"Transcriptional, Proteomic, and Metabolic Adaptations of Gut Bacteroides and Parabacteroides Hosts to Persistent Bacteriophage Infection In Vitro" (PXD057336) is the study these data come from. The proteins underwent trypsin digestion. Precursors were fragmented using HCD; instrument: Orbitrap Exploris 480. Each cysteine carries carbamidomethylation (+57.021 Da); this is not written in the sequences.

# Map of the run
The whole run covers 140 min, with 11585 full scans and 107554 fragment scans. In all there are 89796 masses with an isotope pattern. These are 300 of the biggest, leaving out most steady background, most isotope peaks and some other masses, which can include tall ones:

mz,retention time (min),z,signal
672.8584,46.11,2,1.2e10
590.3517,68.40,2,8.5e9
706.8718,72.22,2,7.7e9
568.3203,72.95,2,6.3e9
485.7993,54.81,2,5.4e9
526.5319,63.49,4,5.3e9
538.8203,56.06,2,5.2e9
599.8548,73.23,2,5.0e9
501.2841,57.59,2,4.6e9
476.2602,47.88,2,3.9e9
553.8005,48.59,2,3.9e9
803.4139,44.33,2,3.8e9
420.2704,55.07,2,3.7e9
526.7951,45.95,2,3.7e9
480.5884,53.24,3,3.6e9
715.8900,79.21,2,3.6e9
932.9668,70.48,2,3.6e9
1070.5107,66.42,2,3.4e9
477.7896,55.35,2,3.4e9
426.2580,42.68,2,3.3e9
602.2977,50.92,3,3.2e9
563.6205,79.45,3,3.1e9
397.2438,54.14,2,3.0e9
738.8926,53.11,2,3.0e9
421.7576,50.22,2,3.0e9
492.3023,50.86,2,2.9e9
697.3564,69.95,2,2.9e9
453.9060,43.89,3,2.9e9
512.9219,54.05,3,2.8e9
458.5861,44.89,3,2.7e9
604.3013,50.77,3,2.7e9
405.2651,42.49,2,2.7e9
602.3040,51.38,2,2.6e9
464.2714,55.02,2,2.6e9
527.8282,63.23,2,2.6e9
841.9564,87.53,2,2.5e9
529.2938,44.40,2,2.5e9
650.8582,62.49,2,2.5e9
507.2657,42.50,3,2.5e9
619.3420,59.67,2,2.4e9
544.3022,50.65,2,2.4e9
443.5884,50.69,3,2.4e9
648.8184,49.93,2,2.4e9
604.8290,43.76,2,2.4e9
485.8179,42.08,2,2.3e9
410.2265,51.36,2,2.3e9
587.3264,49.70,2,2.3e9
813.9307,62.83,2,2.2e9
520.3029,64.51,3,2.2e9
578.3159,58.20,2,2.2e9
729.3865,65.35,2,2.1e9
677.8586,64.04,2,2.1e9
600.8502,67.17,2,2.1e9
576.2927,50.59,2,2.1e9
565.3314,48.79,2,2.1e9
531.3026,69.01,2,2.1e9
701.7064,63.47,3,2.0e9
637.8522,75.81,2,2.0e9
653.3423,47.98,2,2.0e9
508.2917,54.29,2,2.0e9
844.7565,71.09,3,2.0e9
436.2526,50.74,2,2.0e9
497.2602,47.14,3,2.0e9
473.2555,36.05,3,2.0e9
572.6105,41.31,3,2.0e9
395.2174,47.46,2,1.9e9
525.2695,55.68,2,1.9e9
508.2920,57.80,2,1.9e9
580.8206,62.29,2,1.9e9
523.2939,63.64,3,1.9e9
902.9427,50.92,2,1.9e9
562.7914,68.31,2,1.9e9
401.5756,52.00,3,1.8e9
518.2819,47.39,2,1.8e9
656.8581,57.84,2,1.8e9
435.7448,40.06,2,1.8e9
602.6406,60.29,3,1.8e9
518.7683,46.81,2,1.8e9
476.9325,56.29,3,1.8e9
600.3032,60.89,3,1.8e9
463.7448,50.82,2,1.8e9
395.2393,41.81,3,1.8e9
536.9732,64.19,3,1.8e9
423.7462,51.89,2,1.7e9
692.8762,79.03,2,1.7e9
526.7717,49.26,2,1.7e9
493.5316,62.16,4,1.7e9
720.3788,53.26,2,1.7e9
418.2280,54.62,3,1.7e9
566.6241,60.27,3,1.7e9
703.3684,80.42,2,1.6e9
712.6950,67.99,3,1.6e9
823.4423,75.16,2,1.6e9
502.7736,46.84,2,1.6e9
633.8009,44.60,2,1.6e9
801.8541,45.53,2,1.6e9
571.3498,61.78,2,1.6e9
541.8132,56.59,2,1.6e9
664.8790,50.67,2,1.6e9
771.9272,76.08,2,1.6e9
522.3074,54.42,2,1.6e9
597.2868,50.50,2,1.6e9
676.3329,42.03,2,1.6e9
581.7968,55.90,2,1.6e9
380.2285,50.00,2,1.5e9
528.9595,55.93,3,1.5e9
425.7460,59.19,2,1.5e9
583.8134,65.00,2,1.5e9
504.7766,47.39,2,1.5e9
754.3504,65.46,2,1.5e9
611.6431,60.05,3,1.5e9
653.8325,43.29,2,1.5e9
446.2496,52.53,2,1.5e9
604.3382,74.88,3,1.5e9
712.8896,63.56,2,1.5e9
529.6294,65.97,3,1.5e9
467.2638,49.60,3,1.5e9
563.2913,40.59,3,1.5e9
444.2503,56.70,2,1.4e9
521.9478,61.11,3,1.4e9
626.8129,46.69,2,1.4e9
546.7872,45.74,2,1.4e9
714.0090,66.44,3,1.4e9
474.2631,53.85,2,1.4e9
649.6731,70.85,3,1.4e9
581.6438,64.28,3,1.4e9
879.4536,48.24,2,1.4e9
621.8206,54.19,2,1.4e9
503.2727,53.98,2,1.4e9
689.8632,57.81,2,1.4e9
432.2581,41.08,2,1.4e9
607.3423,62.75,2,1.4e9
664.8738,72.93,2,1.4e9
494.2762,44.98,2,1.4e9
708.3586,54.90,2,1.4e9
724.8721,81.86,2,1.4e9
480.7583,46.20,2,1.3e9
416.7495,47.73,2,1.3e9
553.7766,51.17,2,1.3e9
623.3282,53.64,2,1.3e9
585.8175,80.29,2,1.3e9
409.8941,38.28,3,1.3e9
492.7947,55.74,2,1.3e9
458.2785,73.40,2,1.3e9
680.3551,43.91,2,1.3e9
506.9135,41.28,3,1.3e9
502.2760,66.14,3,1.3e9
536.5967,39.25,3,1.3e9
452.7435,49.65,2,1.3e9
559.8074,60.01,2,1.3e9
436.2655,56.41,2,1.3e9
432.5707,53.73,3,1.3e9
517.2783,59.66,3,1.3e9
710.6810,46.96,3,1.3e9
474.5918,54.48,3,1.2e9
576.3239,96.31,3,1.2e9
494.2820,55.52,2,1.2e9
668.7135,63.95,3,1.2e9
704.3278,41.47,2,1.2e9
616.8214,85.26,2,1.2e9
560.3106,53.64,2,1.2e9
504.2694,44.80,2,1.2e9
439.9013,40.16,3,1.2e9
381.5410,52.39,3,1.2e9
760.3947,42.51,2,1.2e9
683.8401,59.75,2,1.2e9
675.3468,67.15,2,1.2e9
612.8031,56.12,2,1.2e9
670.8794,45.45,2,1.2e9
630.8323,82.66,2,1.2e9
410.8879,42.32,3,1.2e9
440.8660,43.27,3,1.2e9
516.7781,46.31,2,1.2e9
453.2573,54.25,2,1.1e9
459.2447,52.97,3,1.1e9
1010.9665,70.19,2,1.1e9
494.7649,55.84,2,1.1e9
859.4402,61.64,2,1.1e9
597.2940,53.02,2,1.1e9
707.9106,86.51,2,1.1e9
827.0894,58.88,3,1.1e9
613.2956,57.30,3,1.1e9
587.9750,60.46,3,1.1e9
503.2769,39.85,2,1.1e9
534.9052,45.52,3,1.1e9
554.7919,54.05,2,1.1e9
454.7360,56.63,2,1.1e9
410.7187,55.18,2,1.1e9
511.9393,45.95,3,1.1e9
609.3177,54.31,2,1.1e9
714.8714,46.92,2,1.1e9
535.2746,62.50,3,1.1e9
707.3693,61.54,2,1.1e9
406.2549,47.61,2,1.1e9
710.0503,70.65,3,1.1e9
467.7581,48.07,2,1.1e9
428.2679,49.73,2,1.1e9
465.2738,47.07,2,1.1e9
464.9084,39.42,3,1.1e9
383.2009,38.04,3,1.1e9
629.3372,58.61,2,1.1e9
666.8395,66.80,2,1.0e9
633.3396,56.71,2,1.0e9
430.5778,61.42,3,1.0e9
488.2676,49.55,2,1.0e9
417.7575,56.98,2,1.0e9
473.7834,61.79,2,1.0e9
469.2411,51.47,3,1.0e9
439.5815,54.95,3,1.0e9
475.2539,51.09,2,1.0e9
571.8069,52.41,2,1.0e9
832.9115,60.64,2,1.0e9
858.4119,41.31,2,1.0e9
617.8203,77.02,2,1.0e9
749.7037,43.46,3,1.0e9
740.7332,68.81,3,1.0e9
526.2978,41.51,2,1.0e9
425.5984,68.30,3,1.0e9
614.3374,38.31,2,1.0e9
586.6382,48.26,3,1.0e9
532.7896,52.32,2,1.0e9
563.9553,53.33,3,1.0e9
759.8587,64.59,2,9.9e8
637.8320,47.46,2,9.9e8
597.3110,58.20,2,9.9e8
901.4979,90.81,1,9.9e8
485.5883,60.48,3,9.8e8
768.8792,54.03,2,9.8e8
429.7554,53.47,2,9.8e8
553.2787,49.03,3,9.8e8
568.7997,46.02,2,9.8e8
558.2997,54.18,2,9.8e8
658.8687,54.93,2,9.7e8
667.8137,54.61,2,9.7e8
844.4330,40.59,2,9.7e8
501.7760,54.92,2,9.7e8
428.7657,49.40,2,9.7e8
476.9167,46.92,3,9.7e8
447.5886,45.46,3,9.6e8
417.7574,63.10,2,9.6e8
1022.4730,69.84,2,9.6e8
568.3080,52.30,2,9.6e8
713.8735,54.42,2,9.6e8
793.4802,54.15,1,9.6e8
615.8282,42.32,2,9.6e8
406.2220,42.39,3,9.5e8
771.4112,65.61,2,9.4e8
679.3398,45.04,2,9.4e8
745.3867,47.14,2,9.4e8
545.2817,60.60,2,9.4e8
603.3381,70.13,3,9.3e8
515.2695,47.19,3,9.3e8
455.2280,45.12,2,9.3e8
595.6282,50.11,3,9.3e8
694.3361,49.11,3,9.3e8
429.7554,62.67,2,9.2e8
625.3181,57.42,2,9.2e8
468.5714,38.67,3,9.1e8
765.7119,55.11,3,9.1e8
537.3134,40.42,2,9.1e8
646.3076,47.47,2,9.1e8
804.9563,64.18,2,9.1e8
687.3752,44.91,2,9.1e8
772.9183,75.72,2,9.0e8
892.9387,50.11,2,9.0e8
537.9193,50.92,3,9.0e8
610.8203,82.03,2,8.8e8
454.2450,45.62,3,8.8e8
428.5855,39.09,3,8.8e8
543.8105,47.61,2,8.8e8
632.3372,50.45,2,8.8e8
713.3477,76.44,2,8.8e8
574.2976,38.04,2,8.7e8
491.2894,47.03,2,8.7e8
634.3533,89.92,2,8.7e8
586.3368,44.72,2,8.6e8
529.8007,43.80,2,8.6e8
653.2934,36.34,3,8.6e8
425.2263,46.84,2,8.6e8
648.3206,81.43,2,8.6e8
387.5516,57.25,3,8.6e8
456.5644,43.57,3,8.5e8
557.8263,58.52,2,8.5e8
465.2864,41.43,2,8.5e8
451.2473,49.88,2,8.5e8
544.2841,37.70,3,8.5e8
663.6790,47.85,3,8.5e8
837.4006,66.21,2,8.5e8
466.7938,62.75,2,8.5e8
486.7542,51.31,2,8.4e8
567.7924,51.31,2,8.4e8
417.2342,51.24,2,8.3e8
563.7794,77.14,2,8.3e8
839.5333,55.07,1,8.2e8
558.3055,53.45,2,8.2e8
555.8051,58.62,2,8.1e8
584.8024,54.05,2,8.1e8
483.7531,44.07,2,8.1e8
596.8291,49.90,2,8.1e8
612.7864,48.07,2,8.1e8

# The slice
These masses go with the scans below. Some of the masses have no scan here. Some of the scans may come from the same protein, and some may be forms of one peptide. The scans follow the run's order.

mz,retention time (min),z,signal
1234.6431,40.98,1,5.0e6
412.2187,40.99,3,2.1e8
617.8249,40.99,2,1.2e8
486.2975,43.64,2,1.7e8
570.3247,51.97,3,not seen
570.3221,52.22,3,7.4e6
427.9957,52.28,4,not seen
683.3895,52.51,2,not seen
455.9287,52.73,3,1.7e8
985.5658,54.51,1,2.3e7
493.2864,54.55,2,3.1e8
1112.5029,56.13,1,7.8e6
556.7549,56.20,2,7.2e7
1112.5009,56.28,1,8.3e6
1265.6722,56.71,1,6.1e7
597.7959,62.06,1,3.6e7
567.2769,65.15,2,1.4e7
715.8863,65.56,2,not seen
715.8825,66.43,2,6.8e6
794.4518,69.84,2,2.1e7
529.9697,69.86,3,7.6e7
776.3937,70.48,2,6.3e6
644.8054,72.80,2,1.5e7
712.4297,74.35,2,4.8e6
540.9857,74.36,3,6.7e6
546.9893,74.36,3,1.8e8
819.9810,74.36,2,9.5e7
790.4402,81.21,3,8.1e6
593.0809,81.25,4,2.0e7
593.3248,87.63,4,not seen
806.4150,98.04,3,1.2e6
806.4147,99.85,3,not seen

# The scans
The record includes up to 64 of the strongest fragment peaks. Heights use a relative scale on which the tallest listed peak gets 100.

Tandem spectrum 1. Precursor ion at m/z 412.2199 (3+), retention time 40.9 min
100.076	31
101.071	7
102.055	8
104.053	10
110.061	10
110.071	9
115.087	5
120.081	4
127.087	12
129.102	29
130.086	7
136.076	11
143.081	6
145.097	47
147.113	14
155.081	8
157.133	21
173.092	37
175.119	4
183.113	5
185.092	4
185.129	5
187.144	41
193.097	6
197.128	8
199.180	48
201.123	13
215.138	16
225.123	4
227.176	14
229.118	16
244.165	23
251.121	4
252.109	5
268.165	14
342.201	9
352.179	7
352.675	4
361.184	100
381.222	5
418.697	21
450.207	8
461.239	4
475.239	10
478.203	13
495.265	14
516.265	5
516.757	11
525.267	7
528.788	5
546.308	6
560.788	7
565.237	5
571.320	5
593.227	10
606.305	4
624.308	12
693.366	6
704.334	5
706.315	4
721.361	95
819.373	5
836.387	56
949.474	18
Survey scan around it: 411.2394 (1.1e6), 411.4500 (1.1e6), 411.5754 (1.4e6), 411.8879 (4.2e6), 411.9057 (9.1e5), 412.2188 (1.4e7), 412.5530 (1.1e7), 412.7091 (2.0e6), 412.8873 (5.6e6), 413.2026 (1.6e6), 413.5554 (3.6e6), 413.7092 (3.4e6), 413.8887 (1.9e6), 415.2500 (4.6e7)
Sequence: ATIIDPENHPK, probability 0.99
Source protein: Phosphate acetyltransferase (pta, A0A3E4KWR0, Bacteroides intestinalis)
Peak annotations: 102.055 [immonium E], 110.071 [immonium H], 129.102 [y1-H2O], 130.086 [y1-NH3], 145.097 [a2], 147.113 [y1], 155.081 [b2-H2O], 173.092 [b2], 187.144 [TI-CO internal], 197.128 [TI-H2O internal], 199.180 [II-CO internal], 201.123 [ID-CO internal], 215.138 [TI internal], 227.176 [II internal], 229.118 [ID internal], 244.165 [y2], 252.109 [NH internal], 268.165 [b3-H2O], 342.201 [IID internal], 352.179 [y6-H2O++], 361.184 [y6++], 381.222 [y3], 418.697 [y7++], 475.239 [y8++], 478.203 [PENH internal], 495.265 [y4], 624.308 [y5], 704.334 [y6-NH3], 721.361 [y6], 836.387 [y7], 949.474 [y8]

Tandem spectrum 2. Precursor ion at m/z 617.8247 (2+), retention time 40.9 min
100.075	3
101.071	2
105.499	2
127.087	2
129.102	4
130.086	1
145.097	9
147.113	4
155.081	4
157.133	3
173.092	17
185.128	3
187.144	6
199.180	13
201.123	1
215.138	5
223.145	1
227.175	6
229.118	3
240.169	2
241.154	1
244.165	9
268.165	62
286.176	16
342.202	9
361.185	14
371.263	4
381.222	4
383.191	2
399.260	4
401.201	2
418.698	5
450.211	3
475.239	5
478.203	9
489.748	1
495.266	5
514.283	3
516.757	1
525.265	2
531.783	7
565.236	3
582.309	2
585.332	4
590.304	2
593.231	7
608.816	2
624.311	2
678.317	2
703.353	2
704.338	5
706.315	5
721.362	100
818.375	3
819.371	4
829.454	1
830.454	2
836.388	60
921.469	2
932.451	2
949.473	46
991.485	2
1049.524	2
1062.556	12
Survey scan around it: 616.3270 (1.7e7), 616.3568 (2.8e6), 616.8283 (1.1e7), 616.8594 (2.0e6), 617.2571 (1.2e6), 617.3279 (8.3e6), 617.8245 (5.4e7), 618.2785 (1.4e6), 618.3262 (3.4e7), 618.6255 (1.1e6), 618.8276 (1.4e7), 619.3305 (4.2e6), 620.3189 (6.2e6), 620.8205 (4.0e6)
Same neutral mass as scan 1, at another charge and at about the same time. Shared peaks include that scan's y4, y5, y6, y6++, y7, y7++, y8 and y8++.
Sequence: ATIIDPENHPK, probability 0.99
Source protein: Phosphate acetyltransferase (pta, A0A3E4KWR0, Bacteroides intestinalis)
Peak annotations: 129.102 [y1-H2O], 130.086 [y1-NH3], 145.097 [a2], 147.113 [y1], 155.081 [b2-H2O], 173.092 [b2], 187.144 [TI-CO internal], 199.180 [II-CO internal], 201.123 [ID-CO internal], 215.138 [TI internal], 227.175 [II internal], 229.118 [ID internal], 244.165 [y2], 268.165 [b3-H2O], 286.176 [b3], 342.202 [IID internal], 361.185 [y6++], 371.263 [a4], 381.222 [y3], 399.260 [b4], 418.698 [y7++], 475.239 [y8++], 478.203 [PENH internal], 495.266 [y4], 514.283 [b5], 531.783 [y9++], 582.309 [y10++], 608.816 [prec-H2O++], 624.311 [y5], 703.353 [y6-H2O], 704.338 [y6-NH3], 721.362 [y6], 818.375 [y7-H2O], 836.388 [y7], 932.451 [y8-NH3], 949.473 [y8], 991.485 [b9], 1062.556 [y9]

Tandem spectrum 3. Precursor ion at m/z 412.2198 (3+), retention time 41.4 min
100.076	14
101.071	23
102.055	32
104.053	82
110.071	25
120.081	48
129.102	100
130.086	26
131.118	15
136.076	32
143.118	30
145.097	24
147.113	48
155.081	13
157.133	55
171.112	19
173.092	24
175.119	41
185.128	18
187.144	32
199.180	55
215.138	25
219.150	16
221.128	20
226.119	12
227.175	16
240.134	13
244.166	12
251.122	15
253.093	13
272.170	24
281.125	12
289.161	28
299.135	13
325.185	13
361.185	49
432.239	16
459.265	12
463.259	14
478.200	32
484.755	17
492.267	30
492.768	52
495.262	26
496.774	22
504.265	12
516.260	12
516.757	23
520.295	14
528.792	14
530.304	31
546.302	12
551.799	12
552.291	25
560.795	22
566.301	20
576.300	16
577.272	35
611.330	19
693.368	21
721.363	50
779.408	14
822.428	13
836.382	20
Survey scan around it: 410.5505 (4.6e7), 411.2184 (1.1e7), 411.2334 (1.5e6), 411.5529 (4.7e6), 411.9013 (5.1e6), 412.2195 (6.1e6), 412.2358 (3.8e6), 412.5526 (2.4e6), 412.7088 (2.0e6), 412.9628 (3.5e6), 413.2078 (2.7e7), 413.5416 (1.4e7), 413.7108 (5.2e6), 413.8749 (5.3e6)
Same precursor as scan 1 and at about the same time. Shared peaks include that scan's b2, y1, y2, y4, y6, y6++ and y7.
Sequence: ATIIDPENHPK, probability 0.99
Source protein: Phosphate acetyltransferase (pta, A0A3E4KWR0, Bacteroides intestinalis)
Peak annotations: 102.055 [immonium E], 110.071 [immonium H], 129.102 [y1-H2O], 130.086 [y1-NH3], 145.097 [a2], 147.113 [y1], 155.081 [b2-H2O], 173.092 [b2], 244.166 [y2], 361.185 [y6++], 478.200 [PENH internal], 495.262 [y4], 611.330 [b6], 721.363 [y6], 836.382 [y7]

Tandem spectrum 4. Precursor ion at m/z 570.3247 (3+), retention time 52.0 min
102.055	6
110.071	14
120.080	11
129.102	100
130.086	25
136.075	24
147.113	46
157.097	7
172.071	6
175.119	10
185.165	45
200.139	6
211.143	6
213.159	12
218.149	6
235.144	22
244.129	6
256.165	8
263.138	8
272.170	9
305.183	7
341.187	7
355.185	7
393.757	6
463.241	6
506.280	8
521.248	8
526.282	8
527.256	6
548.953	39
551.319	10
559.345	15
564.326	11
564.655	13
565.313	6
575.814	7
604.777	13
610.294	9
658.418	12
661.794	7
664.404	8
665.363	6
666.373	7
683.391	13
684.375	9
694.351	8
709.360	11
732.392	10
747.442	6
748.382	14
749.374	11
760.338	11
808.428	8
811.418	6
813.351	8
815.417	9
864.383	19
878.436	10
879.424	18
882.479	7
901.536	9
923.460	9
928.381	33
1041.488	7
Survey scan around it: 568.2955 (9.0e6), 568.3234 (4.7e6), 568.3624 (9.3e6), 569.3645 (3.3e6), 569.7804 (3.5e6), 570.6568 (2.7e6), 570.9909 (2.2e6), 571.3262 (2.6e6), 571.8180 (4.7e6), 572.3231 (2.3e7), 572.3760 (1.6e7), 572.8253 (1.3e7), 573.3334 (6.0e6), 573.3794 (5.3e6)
Sequence: GSAKHEVVDKVIEAVK, probability 0.99
Source protein: Phosphate acetyltransferase (pta, A0A3E4KWR0, Bacteroides intestinalis)
Peak annotations: 102.055 [immonium E], 110.071 [immonium H], 129.102 [y1-H2O], 130.086 [y1-NH3], 147.113 [y1], 355.185 [b7++], 393.757 [y7++], 463.241 [b5-H2O], 526.282 [b10++], 559.345 [y5], 564.326 [prec-H2O+++], 564.655 [prec-NH3+++], 575.814 [b11++], 610.294 [b6], 658.418 [y6], 683.391 [y12++], 709.360 [b7], 732.392 [b14++], 747.442 [y13++], 808.428 [b8], 901.536 [y8], 923.460 [b9]
Likely also present: NGSAM[Oxidation]LFVSAK (2+, m/z 570.79): 172.071 [b2], 218.149 [y2], 305.183 [y3], 551.319 [y5], 664.404 [y6], 882.479 [y8]

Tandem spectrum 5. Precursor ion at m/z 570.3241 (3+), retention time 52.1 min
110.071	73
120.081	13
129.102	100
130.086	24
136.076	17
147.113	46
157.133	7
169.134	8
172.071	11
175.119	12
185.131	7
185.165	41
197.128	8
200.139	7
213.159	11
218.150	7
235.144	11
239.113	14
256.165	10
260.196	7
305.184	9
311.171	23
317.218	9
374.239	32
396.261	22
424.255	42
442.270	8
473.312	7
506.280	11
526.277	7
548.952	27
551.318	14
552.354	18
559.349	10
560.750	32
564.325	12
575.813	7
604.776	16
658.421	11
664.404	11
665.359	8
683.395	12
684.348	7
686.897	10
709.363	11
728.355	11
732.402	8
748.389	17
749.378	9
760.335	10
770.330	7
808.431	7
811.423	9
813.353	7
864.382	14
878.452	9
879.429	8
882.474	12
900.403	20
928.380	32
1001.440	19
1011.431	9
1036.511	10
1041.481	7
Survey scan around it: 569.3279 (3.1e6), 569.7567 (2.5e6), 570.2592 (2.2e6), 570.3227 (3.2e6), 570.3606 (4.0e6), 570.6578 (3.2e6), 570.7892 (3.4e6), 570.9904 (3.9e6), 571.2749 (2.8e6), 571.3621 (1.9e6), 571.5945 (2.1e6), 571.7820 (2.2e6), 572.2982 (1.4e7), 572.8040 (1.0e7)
Same precursor as scan 4 and at about the same time. Recurring here: scan 4's b8, b10++, b11++, b14++, y1, y5, y6 and y12++.
Sequence: GSAKHEVVDKVIEAVK, probability 0.99
Source protein: Phosphate acetyltransferase (pta, A0A3E4KWR0, Bacteroides intestinalis)
Peak annotations: 110.071 [immonium H], 129.102 [y1-H2O], 130.086 [y1-NH3], 147.113 [y1], 317.218 [y3], 442.270 [y8-H2O++], 526.277 [b10++], 559.349 [y5], 564.325 [prec-H2O+++], 575.813 [b11++], 658.421 [y6], 683.395 [y12++], 709.363 [b7], 732.402 [b14++], 808.431 [b8]
Likely also present: NGSAM[Oxidation]LFVSAK (2+, m/z 570.79): 172.071 [b2], 218.150 [y2], 305.184 [y3], 551.318 [y5], 664.404 [y6], 882.474 [y8]

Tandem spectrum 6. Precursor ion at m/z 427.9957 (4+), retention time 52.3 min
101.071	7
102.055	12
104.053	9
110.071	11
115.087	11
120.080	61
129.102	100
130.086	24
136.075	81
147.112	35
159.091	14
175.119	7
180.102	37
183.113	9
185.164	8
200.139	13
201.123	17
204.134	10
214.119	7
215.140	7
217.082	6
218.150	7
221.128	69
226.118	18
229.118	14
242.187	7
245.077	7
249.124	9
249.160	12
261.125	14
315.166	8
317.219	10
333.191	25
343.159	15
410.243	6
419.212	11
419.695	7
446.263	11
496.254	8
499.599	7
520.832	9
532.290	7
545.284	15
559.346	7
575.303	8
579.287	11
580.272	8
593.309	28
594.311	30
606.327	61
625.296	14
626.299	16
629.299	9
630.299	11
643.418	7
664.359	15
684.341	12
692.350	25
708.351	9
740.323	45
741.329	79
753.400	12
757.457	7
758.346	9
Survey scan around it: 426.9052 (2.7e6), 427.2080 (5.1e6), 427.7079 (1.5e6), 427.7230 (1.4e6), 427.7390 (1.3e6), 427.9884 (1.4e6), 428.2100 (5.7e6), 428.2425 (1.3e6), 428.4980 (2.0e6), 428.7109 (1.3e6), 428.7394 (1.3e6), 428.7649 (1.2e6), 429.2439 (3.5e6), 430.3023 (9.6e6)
Same neutral mass as scan 5, at another charge and at about the same time. The peaks in common include that scan's y1, y3 and y5.
Sequence: GSAKHEVVDKVIEAVK, probability 0.90
Source protein: Phosphate acetyltransferase (pta, A0A3E4KWR0, Bacteroides intestinalis)
Peak annotations: 102.055 [immonium E], 110.071 [immonium H], 129.102 [y1-H2O], 130.086 [y1-NH3], 147.112 [y1], 317.219 [y3], 410.243 [y11+++], 446.263 [y4], 559.346 [y5]

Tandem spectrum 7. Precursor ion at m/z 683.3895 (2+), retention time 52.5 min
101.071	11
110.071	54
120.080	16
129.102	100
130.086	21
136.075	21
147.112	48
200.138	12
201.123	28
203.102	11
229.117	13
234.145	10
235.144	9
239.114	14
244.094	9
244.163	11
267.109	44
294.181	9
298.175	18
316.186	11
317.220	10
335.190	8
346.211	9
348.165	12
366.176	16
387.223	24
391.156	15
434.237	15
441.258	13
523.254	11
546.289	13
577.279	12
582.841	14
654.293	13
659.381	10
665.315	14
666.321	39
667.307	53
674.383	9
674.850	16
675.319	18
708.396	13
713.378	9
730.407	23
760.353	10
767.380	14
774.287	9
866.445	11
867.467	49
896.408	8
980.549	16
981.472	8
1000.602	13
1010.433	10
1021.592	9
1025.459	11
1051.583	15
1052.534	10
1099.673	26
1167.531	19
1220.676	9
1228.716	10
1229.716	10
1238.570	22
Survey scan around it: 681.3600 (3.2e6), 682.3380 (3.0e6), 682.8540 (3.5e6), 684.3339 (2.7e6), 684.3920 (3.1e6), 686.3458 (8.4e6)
Against scan 5, this peptide measures about 343.19 Da lighter. Recurring here: scan 5's y1 and y3. Shifted by that mass: that scan's b7 to 366.176 (b3 here).
Sequence: HEVVDKVIEAVK, probability 0.90
Source protein: Phosphate acetyltransferase (pta, A0A3E4KWR0, Bacteroides intestinalis)
Peak annotations: 110.071 [immonium H], 129.102 [y1-H2O], 130.086 [y1-NH3], 147.112 [y1], 239.114 [a2], 267.109 [b2], 317.220 [y3], 348.165 [b3-H2O], 366.176 [b3], 674.383 [prec-H2O++], 1000.602 [y9], 1099.673 [y10], 1228.716 [y11], 1229.716 [y11 isotope]
Likely also present: KADADVIMGMTSK (2+, m/z 683.84): 200.138 [b2], 234.145 [y2], 335.190 [y3], 523.254 [y5], 654.293 [y6], 713.378 [b7], 767.380 [y7], 866.445 [y8], 981.472 [y9], 1167.531 [y11], 1238.570 [y12]

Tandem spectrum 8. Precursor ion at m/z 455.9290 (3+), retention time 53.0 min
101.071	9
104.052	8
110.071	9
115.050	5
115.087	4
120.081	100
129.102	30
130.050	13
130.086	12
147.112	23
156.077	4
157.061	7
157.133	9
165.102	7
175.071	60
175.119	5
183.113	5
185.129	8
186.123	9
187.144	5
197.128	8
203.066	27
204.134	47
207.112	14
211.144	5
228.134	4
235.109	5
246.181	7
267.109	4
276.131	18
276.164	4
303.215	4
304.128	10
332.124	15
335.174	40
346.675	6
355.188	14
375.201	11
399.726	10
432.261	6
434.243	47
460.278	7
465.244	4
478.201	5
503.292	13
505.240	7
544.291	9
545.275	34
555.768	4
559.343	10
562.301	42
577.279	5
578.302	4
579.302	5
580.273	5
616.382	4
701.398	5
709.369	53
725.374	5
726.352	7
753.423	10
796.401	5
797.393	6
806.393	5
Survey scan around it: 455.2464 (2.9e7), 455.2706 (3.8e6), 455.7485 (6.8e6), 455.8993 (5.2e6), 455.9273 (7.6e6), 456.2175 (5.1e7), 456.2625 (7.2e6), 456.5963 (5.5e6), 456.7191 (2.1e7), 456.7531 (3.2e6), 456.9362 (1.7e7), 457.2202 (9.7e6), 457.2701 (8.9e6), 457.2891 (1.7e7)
Against scan 5, the neutral mass is about 343.19 Da lighter. Shared peaks include that scan's y1 and y5. Shifted by that mass: that scan's b8 to 465.244 (b4 here).
Sequence: HEVVDKVIEAVK, probability 0.90
Source protein: Phosphate acetyltransferase (pta, A0A3E4KWR0, Bacteroides intestinalis)
Peak annotations: 110.071 [immonium H], 129.102 [y1-H2O], 130.086 [y1-NH3], 147.112 [y1], 246.181 [y2], 267.109 [b2], 465.244 [b4], 559.343 [y5], 580.273 [b5]
Likely also present: DSFQVMGK (2+, m/z 456.22): 203.066 [b2], 204.134 [y2], 335.174 [y3], 434.243 [y4], 562.301 [y5], 709.369 [y6], 796.401 [y7]

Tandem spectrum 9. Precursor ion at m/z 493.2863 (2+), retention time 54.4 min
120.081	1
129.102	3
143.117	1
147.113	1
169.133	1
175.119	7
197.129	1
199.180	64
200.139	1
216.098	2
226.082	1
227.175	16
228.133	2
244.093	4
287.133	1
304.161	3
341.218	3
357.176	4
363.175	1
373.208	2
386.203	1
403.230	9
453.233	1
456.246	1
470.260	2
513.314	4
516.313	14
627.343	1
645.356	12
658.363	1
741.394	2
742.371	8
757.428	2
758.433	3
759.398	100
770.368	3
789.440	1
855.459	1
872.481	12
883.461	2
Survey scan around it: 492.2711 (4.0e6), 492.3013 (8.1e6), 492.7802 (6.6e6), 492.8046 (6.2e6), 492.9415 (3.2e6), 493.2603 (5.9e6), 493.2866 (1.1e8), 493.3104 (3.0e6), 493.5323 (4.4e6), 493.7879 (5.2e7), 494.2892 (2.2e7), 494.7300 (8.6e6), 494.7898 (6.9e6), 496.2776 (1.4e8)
Sequence: LINEIVER, probability 0.99
Source protein: Phosphate acetyltransferase (pta, A0A3E4KWR0, Bacteroides intestinalis)
Peak annotations: 175.119 [y1], 199.180 [a2], 200.139 [IN-CO internal], 216.098 [NE-CO internal], 226.082 [NE-H2O internal], 227.175 [b2], 228.133 [IN internal], 244.093 [NE internal], 287.133 [y2-NH3], 304.161 [y2], 341.218 [b3], 357.176 [INE internal], 386.203 [y3-NH3], 403.230 [y3], 453.233 [b4-NH3], 456.246 [NEIV internal], 470.260 [b4], 516.313 [y4], 627.343 [y5-H2O], 645.356 [y5], 741.394 [y6-H2O], 742.371 [y6-NH3], 759.398 [y6], 855.459 [y7-NH3], 872.481 [y7]

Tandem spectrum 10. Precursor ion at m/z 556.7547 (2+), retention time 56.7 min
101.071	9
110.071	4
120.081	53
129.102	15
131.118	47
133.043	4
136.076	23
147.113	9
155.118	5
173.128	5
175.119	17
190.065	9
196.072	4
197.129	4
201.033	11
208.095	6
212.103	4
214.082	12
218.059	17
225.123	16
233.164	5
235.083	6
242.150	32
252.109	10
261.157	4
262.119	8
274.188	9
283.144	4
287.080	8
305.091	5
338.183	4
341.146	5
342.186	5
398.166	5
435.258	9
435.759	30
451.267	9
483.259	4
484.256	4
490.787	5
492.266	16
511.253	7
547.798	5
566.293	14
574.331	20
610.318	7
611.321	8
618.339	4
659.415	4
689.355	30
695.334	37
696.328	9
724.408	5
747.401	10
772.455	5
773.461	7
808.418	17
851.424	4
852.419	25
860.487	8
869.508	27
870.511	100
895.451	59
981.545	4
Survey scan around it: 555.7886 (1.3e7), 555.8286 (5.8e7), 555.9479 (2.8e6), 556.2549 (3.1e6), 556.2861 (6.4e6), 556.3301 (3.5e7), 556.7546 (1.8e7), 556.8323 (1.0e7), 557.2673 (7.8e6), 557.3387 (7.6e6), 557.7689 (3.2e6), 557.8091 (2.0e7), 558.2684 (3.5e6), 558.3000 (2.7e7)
Sequence: GCSIEDIYR, probability 0.99
Source protein: Phosphate acetyltransferase (pta, A0A3E4KWR0, Bacteroides intestinalis)
Peak annotations: 133.043 [immonium C(cam)], 136.076 [immonium Y], 175.119 [y1], 190.065 [a2], 218.059 [b2], 287.080 [b3-H2O], 305.091 [b3], 338.183 [y2], 451.267 [y3], 566.293 [y4], 695.334 [y5], 808.418 [y6], 895.451 [y7]

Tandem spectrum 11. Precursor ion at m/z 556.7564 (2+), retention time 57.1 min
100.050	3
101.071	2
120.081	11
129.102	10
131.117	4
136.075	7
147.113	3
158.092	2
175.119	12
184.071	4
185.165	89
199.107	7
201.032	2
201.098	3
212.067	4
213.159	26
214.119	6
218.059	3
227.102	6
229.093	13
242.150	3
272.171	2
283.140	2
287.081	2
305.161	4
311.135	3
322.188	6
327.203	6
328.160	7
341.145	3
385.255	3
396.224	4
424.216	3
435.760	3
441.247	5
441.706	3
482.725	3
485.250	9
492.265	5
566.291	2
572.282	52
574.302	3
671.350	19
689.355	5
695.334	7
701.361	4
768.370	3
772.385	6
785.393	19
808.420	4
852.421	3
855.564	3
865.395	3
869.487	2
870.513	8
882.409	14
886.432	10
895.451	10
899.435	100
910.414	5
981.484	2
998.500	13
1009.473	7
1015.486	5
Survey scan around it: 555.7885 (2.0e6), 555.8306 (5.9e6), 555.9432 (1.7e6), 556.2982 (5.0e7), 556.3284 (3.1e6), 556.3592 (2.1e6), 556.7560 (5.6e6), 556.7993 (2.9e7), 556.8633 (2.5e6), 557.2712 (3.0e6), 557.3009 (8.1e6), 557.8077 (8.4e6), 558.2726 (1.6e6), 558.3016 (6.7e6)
Same precursor as scan 10 and at about the same time. Recurring here: scan 10's b2, y1, y4, y5, y6 and y7.
Sequence: GCSIEDIYR, probability 0.90
Source protein: Phosphate acetyltransferase (pta, A0A3E4KWR0, Bacteroides intestinalis)
Peak annotations: 136.075 [immonium Y], 158.092 [y1-NH3], 175.119 [y1], 218.059 [b2], 287.081 [b3-H2O], 566.291 [y4], 695.334 [y5], 808.420 [y6], 895.451 [y7]
Likely also present: LVNNVSYFR (2+, m/z 556.30): 213.159 [b2], 322.188 [y2], 327.203 [b3], 441.247 [b4], 485.250 [y3], 572.282 [y4], 671.350 [y5], 785.393 [y6], 899.435 [y7], 998.500 [y8]

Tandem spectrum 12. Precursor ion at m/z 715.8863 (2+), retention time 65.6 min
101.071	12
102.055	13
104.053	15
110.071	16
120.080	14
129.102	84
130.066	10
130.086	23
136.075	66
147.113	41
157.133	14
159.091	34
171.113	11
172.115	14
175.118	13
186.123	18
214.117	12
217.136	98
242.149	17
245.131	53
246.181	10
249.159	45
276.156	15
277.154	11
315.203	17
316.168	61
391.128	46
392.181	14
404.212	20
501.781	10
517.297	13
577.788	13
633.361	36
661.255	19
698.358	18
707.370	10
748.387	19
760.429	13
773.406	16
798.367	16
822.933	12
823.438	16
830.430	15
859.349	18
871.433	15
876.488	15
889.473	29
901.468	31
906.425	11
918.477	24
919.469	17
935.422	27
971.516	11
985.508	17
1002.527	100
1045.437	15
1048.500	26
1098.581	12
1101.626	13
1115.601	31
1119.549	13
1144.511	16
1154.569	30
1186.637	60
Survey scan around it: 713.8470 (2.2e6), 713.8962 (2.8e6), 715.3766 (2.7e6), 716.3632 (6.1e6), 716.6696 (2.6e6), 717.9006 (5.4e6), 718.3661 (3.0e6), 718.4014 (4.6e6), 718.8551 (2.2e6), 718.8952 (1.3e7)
Sequence: MIAITANQAIGAKE, probability 0.99
Source protein: Phosphate acetyltransferase (pta, A0A3E4KWR0, Bacteroides intestinalis)
Peak annotations: 101.071 [immonium Q], 102.055 [immonium E], 104.053 [immonium M], 217.136 [a2], 242.149 [AIG internal], 245.131 [b2], 276.156 [y2], 316.168 [b3], 404.212 [y4], 517.297 [y5], 698.358 [b7-NH3], 707.370 [prec-NH3++], 830.430 [y8], 901.468 [y9], 1002.527 [y10], 1098.581 [y11-NH3], 1115.601 [y11], 1186.637 [y12]
Likely also present: YIDYKDPEFLK (2+, m/z 715.86): 147.113 [y1], 277.154 [b2], 392.181 [b3], 633.361 [y5], 748.387 [y6], 798.367 [b6], 1154.569 [y9]

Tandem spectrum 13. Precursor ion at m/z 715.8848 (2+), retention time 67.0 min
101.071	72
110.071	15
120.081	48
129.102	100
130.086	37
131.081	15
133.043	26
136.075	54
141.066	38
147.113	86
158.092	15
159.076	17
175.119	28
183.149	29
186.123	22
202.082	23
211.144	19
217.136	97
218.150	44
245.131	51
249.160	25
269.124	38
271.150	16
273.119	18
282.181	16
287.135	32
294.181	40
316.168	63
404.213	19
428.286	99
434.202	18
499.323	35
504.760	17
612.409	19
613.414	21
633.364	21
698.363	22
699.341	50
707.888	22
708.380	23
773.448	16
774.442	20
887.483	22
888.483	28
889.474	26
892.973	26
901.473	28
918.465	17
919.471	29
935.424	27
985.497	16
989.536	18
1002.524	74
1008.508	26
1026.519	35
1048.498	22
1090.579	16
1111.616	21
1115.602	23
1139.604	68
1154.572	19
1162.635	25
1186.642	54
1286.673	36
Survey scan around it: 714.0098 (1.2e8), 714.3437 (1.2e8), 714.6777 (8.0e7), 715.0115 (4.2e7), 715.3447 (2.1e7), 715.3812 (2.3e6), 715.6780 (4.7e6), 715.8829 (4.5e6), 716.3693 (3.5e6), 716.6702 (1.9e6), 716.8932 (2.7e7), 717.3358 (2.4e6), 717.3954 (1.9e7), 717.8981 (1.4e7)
The same precursor as scan 12. The peaks in common include that scan's b2, b3, y4, y9, y10, y11 and y12.
Sequence: MIAITANQAIGAKE, probability 0.90
Source protein: Phosphate acetyltransferase (pta, A0A3E4KWR0, Bacteroides intestinalis)
Peak annotations: 101.071 [immonium Q], 217.136 [a2], 245.131 [b2], 269.124 [TAN-H2O internal], 287.135 [TAN internal], 316.168 [b3], 404.213 [y4], 901.473 [y9], 985.497 [y10-NH3], 1002.524 [y10], 1115.602 [y11], 1186.642 [y12]

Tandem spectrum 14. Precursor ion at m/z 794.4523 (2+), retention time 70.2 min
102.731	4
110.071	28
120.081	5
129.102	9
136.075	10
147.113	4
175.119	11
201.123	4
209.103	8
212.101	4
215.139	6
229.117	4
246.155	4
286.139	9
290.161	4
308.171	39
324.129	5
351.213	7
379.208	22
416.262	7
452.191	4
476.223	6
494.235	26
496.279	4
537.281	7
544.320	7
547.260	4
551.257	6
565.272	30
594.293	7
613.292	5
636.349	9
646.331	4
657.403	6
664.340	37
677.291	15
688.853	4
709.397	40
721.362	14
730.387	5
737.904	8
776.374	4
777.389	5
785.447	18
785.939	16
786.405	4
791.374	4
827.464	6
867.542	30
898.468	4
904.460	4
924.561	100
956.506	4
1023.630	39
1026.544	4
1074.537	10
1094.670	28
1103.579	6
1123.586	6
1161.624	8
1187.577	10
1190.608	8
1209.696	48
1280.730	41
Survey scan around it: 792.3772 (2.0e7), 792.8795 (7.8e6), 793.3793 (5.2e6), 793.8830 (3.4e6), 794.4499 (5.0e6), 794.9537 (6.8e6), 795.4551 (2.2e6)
Sequence: LGHADAVGPILQGIAR, probability 0.99
Source protein: Phosphate acetyltransferase (pta, A0A3E4KWR0, Bacteroides intestinalis)
Peak annotations: 110.071 [immonium H], 175.119 [y1], 209.103 [HA internal], 246.155 [y2], 286.139 [DAV internal], 290.161 [b3-H2O], 308.171 [b3], 324.129 [HAD internal], 351.213 [a4], 379.208 [b4], 416.262 [y4], 476.223 [b5-H2O], 494.235 [b5], 537.281 [a6], 544.320 [y5], 547.260 [b6-H2O], 565.272 [b6], 636.349 [a7], 646.331 [b7-H2O], 657.403 [y6], 664.340 [b7], 709.397 [y14++], 721.362 [b8], 737.904 [y15++], 785.447 [prec-H2O++], 785.939 [prec-NH3++], 867.542 [y8], 924.561 [y9], 1023.630 [y10], 1094.670 [y11], 1209.696 [y12], 1280.730 [y13]

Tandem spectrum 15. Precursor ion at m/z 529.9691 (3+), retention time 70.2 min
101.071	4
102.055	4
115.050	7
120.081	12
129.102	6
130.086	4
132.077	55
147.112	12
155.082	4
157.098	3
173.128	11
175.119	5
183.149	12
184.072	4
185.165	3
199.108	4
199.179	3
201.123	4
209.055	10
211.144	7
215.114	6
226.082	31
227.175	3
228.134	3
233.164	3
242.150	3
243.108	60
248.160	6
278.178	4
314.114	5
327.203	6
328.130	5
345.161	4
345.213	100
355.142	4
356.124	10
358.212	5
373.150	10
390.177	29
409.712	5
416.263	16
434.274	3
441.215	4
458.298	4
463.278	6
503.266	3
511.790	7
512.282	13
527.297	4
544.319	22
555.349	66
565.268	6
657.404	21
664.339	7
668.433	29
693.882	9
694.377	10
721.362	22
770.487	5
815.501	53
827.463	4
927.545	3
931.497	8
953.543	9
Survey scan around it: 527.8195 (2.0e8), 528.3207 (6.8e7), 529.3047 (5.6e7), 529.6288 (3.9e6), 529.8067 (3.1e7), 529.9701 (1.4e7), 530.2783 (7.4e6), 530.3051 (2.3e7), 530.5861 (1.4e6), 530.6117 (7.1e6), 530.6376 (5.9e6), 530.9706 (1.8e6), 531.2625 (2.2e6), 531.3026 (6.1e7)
The same neutral mass as scan 14, at another charge and at about the same time. The peaks in common include scan 14's b6, b7, b8, y1, y4, y5 and y6.
Sequence: LGHADAVGPILQGIAR, probability 0.99
Source protein: Phosphate acetyltransferase (pta, A0A3E4KWR0, Bacteroides intestinalis)
Peak annotations: 101.071 [immonium Q], 175.119 [y1], 409.712 [b9++], 416.263 [y4], 434.274 [y8++], 527.297 [y5-NH3], 544.319 [y5], 565.268 [b6], 657.404 [y6], 664.339 [b7], 721.362 [b8], 770.487 [y7], 931.497 [b10]

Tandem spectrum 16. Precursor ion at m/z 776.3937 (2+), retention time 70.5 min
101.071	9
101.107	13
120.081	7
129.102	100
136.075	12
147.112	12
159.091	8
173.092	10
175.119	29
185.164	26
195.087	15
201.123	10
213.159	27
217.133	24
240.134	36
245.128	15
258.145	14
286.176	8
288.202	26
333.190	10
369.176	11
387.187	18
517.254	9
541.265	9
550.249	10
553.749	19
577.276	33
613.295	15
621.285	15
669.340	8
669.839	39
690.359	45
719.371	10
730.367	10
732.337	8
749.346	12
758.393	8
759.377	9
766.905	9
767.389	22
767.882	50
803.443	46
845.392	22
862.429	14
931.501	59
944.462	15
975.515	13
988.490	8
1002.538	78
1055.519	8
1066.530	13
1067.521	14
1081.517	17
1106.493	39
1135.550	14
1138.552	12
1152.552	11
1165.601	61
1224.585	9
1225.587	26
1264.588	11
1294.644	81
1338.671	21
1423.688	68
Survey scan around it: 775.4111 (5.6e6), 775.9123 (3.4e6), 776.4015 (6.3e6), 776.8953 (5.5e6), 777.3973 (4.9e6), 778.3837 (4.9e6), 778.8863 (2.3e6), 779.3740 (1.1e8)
Sequence: KEEYAQLLCELR, probability 0.99
Source protein: Phosphate acetyltransferase (pta, A0A3E4KWR0, Bacteroides intestinalis)
Peak annotations: 101.071 [immonium Q], 101.107 [a1], 136.075 [immonium Y], 175.119 [y1], 240.134 [b2-H2O], 258.145 [b2], 288.202 [y2], 369.176 [b3-H2O], 387.187 [b3], 550.249 [b4], 577.276 [y4], 621.285 [b5], 690.359 [y5], 749.346 [b6], 767.389 [prec-H2O++], 767.882 [prec-NH3++], 803.443 [y6], 862.429 [b7], 931.501 [y7], 975.515 [b8], 1002.538 [y8], 1135.550 [b9], 1165.601 [y9], 1264.588 [b10], 1294.644 [y10], 1423.688 [y11]

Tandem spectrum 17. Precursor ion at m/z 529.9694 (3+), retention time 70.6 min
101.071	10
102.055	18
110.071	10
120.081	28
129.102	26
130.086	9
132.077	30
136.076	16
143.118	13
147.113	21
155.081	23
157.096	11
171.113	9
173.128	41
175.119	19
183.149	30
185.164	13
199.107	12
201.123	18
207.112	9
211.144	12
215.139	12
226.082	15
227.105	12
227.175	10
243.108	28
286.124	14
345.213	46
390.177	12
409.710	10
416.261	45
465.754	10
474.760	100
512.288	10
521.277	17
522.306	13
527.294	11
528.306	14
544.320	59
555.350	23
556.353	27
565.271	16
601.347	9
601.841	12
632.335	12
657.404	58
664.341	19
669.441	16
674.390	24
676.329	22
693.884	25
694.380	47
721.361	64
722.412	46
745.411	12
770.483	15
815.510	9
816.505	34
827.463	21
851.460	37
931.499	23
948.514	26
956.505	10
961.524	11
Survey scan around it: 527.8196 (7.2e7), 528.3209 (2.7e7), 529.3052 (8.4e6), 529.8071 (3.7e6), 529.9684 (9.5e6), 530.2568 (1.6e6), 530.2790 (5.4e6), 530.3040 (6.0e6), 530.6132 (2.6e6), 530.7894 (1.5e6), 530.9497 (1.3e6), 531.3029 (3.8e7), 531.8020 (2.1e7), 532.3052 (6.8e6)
The same precursor as scan 15 and at about the same time. Shared peaks include that scan's b8, b9++, b10, y1, y4, y5, y6 and y7.
Sequence: LGHADAVGPILQGIAR, probability 0.99
Source protein: Phosphate acetyltransferase (pta, A0A3E4KWR0, Bacteroides intestinalis)
Peak annotations: 101.071 [immonium Q], 110.071 [immonium H], 143.118 [a2], 171.113 [b2], 175.119 [y1], 409.710 [b9++], 416.261 [y4], 527.294 [y5-NH3], 544.320 [y5], 565.271 [b6], 657.404 [y6], 664.341 [b7], 721.361 [b8], 770.483 [y7], 931.499 [b10]

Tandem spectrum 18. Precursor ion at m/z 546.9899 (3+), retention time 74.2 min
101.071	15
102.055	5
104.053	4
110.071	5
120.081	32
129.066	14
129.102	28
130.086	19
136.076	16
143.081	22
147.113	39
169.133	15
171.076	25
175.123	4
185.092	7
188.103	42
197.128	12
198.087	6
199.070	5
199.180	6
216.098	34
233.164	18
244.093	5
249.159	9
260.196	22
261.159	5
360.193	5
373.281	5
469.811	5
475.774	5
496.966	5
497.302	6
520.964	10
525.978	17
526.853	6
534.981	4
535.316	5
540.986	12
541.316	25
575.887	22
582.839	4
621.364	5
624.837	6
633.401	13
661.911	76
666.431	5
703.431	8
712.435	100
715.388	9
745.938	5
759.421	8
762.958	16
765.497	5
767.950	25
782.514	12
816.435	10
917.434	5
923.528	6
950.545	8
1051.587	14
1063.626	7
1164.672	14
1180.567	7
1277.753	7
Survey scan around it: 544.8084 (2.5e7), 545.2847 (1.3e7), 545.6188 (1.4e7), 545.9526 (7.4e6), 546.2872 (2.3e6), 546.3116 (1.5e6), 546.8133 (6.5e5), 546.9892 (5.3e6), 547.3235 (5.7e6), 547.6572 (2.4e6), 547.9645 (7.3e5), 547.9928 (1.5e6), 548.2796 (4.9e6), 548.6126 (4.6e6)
Sequence: NTTGDVLRPALQIIK, probability 0.99
Source protein: Phosphate acetyltransferase (pta, A0A3E4KWR0, Bacteroides intestinalis)
Peak annotations: 101.071 [immonium Q], 129.102 [y1-H2O], 130.086 [y1-NH3], 147.113 [y1], 188.103 [a2], 198.087 [b2-H2O], 199.070 [b2-NH3], 216.098 [b2], 260.196 [y2], 373.281 [y3], 469.811 [y8++], 540.986 [prec-H2O+++], 541.316 [prec-NH3+++], 575.887 [y10++], 624.837 [b12-H2O++], 633.401 [y11++], 661.911 [y12++], 703.431 [y13-H2O++], 712.435 [y13++], 762.958 [y14++], 782.514 [y7]

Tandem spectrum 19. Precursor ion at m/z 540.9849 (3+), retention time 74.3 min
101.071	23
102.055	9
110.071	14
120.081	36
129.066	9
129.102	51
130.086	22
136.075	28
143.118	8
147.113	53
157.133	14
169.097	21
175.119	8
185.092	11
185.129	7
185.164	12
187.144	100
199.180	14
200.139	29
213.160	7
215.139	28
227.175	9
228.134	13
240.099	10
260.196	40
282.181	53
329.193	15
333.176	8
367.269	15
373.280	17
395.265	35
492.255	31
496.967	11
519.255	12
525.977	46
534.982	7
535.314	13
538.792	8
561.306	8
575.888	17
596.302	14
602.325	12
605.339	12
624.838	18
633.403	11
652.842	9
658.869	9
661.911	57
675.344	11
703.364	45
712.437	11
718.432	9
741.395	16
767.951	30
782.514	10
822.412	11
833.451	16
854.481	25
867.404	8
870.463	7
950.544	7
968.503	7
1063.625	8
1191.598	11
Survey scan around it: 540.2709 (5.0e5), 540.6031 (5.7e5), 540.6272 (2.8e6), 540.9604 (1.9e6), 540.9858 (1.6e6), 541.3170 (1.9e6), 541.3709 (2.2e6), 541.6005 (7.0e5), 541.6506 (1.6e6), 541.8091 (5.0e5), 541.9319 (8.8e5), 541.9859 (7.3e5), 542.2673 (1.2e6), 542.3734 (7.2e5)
Compared with scan 18, this peptide measures about 18.01 Da lighter. Recurring here: scan 18's y1, y2, y3, y7, y10++, y11++, y12++ and y13++.
Sequence: NT[Dehydrated]TGDVLRPALQIIK, probability 0.80 or NTT[Dehydrated]GDVLRPALQIIK, probability 0.05
These differ only in where the modification sits.
Source protein: Phosphate acetyltransferase (pta, A0A3E4KWR0, Bacteroides intestinalis)
Peak annotations for the leading candidate: 101.071 [immonium Q], 129.102 [y1-H2O], 130.086 [y1-NH3], 147.113 [y1], 187.144 [y3++], 260.196 [y2], 282.181 [PAL internal], 373.280 [y3], 534.982 [prec-H2O+++], 535.314 [prec-NH3+++], 575.888 [y10++], 624.838 [b12++], 633.403 [y11++], 661.911 [y12++], 712.437 [y13++], 782.514 [y7], 822.412 [b8-NH3]

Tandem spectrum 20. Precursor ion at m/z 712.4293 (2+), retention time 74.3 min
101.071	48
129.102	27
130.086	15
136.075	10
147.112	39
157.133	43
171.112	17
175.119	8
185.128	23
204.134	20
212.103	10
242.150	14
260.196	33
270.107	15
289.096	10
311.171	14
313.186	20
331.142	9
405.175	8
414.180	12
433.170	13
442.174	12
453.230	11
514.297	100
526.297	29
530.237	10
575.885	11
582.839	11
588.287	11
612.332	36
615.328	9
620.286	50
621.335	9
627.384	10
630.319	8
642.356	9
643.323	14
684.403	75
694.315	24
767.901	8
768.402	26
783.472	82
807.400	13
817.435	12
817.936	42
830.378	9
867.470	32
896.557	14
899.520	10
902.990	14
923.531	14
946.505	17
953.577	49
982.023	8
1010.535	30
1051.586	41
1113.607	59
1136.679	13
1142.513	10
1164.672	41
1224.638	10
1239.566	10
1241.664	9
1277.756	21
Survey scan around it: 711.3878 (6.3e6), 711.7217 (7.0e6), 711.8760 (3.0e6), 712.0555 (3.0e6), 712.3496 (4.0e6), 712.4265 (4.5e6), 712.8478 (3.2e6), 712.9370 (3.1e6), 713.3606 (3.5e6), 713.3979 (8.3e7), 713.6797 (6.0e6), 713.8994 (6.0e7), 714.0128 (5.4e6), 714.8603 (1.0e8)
Compared with scan 18, this peptide measures about 215.10 Da lighter. The two peak together, so the shorter may have broken off the longer in the ion source. The peaks in common include that scan's y1, y2 and y10++.
Sequence: TGDVLRPALQIIK, probability 0.99
Source protein: Phosphate acetyltransferase (pta, A0A3E4KWR0, Bacteroides intestinalis)
Peak annotations: 101.071 [immonium Q], 129.102 [y1-H2O], 130.086 [y1-NH3], 147.112 [y1], 260.196 [y2], 526.297 [b10++], 575.885 [y10++], 582.839 [b11++], 642.356 [b6], 923.531 [b9], 1051.586 [b10], 1136.679 [a11], 1164.672 [b11], 1277.756 [b12]

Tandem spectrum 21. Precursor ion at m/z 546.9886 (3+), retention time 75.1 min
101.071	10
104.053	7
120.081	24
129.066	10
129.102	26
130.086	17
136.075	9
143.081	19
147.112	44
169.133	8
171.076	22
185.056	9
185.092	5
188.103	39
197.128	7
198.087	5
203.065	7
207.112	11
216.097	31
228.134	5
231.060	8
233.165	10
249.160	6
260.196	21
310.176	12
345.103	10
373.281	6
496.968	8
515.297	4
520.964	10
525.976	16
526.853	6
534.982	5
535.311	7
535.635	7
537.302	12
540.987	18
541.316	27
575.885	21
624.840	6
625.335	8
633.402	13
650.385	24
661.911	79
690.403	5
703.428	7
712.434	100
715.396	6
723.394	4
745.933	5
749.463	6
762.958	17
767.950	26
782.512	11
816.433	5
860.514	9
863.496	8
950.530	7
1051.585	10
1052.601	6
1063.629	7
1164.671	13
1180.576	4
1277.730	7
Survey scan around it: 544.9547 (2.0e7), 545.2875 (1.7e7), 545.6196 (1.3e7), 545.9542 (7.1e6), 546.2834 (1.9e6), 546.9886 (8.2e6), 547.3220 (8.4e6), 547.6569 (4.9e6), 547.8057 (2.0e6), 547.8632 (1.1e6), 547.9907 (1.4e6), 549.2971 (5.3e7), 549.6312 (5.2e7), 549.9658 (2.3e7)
Same precursor as scan 18. The peaks in common include that scan's y2, y3, y7, y10++, y11++, y12++, y13++ and y14++.
Sequence: NTTGDVLRPALQIIK, probability 0.99
Source protein: Phosphate acetyltransferase (pta, A0A3E4KWR0, Bacteroides intestinalis)
Peak annotations: 101.071 [immonium Q], 129.102 [y1-H2O], 130.086 [y1-NH3], 147.112 [y1], 188.103 [a2], 198.087 [b2-H2O], 216.097 [b2], 260.196 [y2], 373.281 [y3], 540.987 [prec-H2O+++], 541.316 [prec-NH3+++], 575.885 [y10++], 624.840 [b12-H2O++], 625.335 [b12-NH3++], 633.402 [y11++], 661.911 [y12++], 703.428 [y13-H2O++], 712.434 [y13++], 762.958 [y14++], 782.512 [y7]

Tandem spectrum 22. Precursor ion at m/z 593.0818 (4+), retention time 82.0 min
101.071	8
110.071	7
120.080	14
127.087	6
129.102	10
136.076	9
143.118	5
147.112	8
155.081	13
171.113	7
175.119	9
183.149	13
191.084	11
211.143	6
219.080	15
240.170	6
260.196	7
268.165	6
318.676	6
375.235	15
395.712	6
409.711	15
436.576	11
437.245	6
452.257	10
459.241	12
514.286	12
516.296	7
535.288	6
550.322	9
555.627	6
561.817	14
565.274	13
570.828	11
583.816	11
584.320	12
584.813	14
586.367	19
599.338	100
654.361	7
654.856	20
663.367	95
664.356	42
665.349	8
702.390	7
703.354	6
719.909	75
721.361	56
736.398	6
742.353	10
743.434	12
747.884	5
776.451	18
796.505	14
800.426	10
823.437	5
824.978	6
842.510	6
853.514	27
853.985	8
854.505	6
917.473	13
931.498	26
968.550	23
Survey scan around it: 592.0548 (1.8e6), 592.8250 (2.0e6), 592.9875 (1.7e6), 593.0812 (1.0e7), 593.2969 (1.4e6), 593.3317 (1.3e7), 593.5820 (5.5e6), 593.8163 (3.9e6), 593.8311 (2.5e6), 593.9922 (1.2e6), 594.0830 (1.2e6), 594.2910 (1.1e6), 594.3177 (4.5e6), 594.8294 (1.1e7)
Against scan 14, the neutral mass is about 781.41 Da heavier. Recurring here: scan 14's b6, b8 and y1.
Sequence: LGHADAVGPILQGIARPVNDLSR, probability 0.99
Source protein: Phosphate acetyltransferase (pta, A0A3E4KWR0, Bacteroides intestinalis)
Peak annotations: 101.071 [immonium Q], 110.071 [immonium H], 127.087 [GP-CO internal], 143.118 [a2], 155.081 [GP internal], 171.113 [b2], 175.119 [y1], 183.149 [PI-CO internal], 211.143 [PI internal], 268.165 [GPI internal], 375.235 [y3], 409.711 [b9++], 514.286 [y9++], 550.322 [y15+++], 561.817 [y10-H2O++], 565.274 [b6], 570.828 [y10++], 599.338 [y11++], 654.361 [y12-H2O++], 654.856 [y12-NH3++], 663.367 [y12++], 703.354 [b8-H2O], 719.909 [y13++], 721.361 [b8], 776.451 [y14++], 800.426 [y7], 824.978 [y15++], 931.498 [b10]

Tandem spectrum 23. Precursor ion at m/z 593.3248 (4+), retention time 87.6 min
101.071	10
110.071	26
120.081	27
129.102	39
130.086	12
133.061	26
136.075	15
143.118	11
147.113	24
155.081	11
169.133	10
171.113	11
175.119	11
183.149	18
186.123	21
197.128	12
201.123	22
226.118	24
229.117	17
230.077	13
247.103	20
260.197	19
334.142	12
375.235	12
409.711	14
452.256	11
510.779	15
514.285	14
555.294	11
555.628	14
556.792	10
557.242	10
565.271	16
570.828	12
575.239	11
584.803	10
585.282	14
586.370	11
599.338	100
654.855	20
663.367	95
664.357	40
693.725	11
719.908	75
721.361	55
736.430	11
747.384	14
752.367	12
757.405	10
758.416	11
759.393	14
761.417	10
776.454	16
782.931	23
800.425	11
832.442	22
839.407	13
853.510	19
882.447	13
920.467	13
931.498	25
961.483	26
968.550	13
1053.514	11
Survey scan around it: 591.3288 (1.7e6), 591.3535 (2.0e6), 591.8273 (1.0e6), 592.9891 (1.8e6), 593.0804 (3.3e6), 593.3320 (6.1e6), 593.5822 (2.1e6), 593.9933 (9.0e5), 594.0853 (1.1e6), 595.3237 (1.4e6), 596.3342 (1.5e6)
Sequence: LGHADAVGPILQGIARPVNDLSR isolated at M+1, probability 0.90
Source protein: Phosphate acetyltransferase (pta, A0A3E4KWR0, Bacteroides intestinalis)
Peak annotations: 101.071 [immonium Q], 110.071 [immonium H], 143.118 [a2], 155.081 [GP internal], 169.133 [PV-CO internal], 171.113 [b2], 175.119 [y1], 197.128 [PV internal], 201.123 [LS internal], 229.117 [DL internal], 230.077 [ND internal], 375.235 [y3], 409.711 [b9++], 514.285 [y9++], 565.271 [b6], 570.828 [y10++], 599.338 [y11++], 654.855 [y12-NH3++], 663.367 [y12++], 719.908 [y13++], 721.361 [b8], 776.454 [y14++], 800.425 [y7], 931.498 [b10]

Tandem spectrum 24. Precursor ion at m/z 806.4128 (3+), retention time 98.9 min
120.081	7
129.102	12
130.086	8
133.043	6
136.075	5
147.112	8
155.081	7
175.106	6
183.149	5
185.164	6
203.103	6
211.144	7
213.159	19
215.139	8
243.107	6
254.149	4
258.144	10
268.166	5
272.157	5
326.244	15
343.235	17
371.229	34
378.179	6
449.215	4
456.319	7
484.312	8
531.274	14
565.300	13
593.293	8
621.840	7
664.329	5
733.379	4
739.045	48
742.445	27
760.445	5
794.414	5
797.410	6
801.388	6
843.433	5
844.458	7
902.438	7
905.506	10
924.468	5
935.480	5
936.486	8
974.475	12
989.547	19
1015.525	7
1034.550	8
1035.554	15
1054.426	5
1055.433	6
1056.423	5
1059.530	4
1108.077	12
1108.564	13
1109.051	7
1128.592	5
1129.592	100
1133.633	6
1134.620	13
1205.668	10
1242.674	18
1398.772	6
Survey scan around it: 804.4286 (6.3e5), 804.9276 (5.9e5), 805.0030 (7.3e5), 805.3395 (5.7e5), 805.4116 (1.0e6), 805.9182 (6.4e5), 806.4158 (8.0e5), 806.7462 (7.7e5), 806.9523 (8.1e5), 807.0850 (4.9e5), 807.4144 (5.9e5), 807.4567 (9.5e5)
Sequence: TTPGITCVSGAMLLLTHAPEYGK, probability 0.99
Source protein: Phosphate acetyltransferase (pta, A0A3E4KWR0, Bacteroides intestinalis)
Peak annotations: 129.102 [y1-H2O], 130.086 [y1-NH3], 133.043 [immonium C(cam)], 136.075 [immonium Y], 147.112 [y1], 175.106 [a2], 203.103 [b2], 272.157 [a3], 593.293 [y5], 664.329 [y6], 739.045 [y21+++], 794.414 [y15++], 801.388 [y7], 902.438 [y8], 974.475 [b10], 1015.525 [y9], 1059.530 [y20++], 1108.077 [y21++], 1128.592 [y10]
Likely also present: ITGVIPVDLAVEQMK (2+, m/z 806.95): 215.139 [b2], 371.229 [b4], 484.312 [b5], 1129.592 [y10], 1242.674 [y11], 1398.772 [y13]

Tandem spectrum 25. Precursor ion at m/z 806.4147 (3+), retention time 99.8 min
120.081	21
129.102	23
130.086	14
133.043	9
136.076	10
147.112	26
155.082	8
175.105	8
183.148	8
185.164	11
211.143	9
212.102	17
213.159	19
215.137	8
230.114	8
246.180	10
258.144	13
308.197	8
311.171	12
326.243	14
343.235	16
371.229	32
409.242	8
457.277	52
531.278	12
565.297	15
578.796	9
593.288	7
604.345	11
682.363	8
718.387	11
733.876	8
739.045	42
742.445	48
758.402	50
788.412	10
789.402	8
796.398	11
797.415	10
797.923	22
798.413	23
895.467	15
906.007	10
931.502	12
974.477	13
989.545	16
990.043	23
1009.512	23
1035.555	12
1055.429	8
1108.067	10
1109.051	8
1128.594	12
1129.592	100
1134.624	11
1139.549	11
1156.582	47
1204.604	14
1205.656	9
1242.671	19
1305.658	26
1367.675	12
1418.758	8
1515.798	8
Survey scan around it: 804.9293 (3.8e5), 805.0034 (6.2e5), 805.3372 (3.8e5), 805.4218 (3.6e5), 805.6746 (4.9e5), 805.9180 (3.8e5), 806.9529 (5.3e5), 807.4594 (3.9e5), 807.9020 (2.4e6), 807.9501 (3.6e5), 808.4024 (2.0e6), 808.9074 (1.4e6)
The same precursor as scan 24. Shared peaks include scan 24's b10, y1, y5, y10, y21++ and y21+++.
Sequence: TTPGITCVSGAMLLLTHAPEYGK, probability 0.90
Source protein: Phosphate acetyltransferase (pta, A0A3E4KWR0, Bacteroides intestinalis)
Peak annotations: 129.102 [y1-H2O], 130.086 [y1-NH3], 133.043 [immonium C(cam)], 136.076 [immonium Y], 147.112 [y1], 175.105 [a2], 593.288 [y5], 739.045 [y21+++], 974.477 [b10], 1108.067 [y21++], 1128.594 [y10], 1515.798 [b15]

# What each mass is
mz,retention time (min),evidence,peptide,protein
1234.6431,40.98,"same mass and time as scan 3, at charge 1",ATIIDPENHPK,pta
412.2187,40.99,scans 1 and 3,ATIIDPENHPK,pta
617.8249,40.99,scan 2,ATIIDPENHPK,pta
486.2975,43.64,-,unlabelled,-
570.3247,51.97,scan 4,GSAKHEVVDKVIEAVK,pta
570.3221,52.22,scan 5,GSAKHEVVDKVIEAVK,pta
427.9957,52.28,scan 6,GSAKHEVVDKVIEAVK,pta
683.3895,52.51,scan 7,HEVVDKVIEAVK,pta
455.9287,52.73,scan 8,HEVVDKVIEAVK,pta
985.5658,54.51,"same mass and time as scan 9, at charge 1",LINEIVER,pta
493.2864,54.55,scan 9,LINEIVER,pta
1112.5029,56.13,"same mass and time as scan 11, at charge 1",GCSIEDIYR,pta
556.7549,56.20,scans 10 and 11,GCSIEDIYR,pta
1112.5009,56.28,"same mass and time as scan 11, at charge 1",GCSIEDIYR,pta
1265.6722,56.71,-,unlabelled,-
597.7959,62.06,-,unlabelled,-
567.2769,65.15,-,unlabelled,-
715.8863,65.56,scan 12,MIAITANQAIGAKE,pta
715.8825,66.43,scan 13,MIAITANQAIGAKE,pta
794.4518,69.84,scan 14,LGHADAVGPILQGIAR,pta
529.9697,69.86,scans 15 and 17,LGHADAVGPILQGIAR,pta
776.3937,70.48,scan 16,KEEYAQLLCELR,pta
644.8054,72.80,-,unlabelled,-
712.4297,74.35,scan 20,TGDVLRPALQIIK,pta
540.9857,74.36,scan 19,NT[Dehydrated]TGDVLRPALQIIK (site uncertain),pta
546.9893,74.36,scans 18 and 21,NTTGDVLRPALQIIK,pta
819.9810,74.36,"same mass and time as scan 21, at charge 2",NTTGDVLRPALQIIK,pta
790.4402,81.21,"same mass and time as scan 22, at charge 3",LGHADAVGPILQGIARPVNDLSR,pta
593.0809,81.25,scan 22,LGHADAVGPILQGIARPVNDLSR,pta
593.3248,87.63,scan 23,LGHADAVGPILQGIARPVNDLSR isolated at M+1,pta
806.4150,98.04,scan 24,TTPGITCVSGAMLLLTHAPEYGK,pta
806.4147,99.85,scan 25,TTPGITCVSGAMLLLTHAPEYGK,pta

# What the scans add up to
- Scans 1, 2, 3, 4, 5, 6, 7, 8, 9, 10, 11, 12, 13, 14, 15, 16, 17, 18, 19, 20, 21, 22, 23, 24 and 25: 12 peptides of Phosphate acetyltransferase (pta, A0A3E4KWR0, Bacteroides intestinalis). These scans cover residues 4-11, 68-90, 129-166, 216-231 and 291-336 of its 336 residues.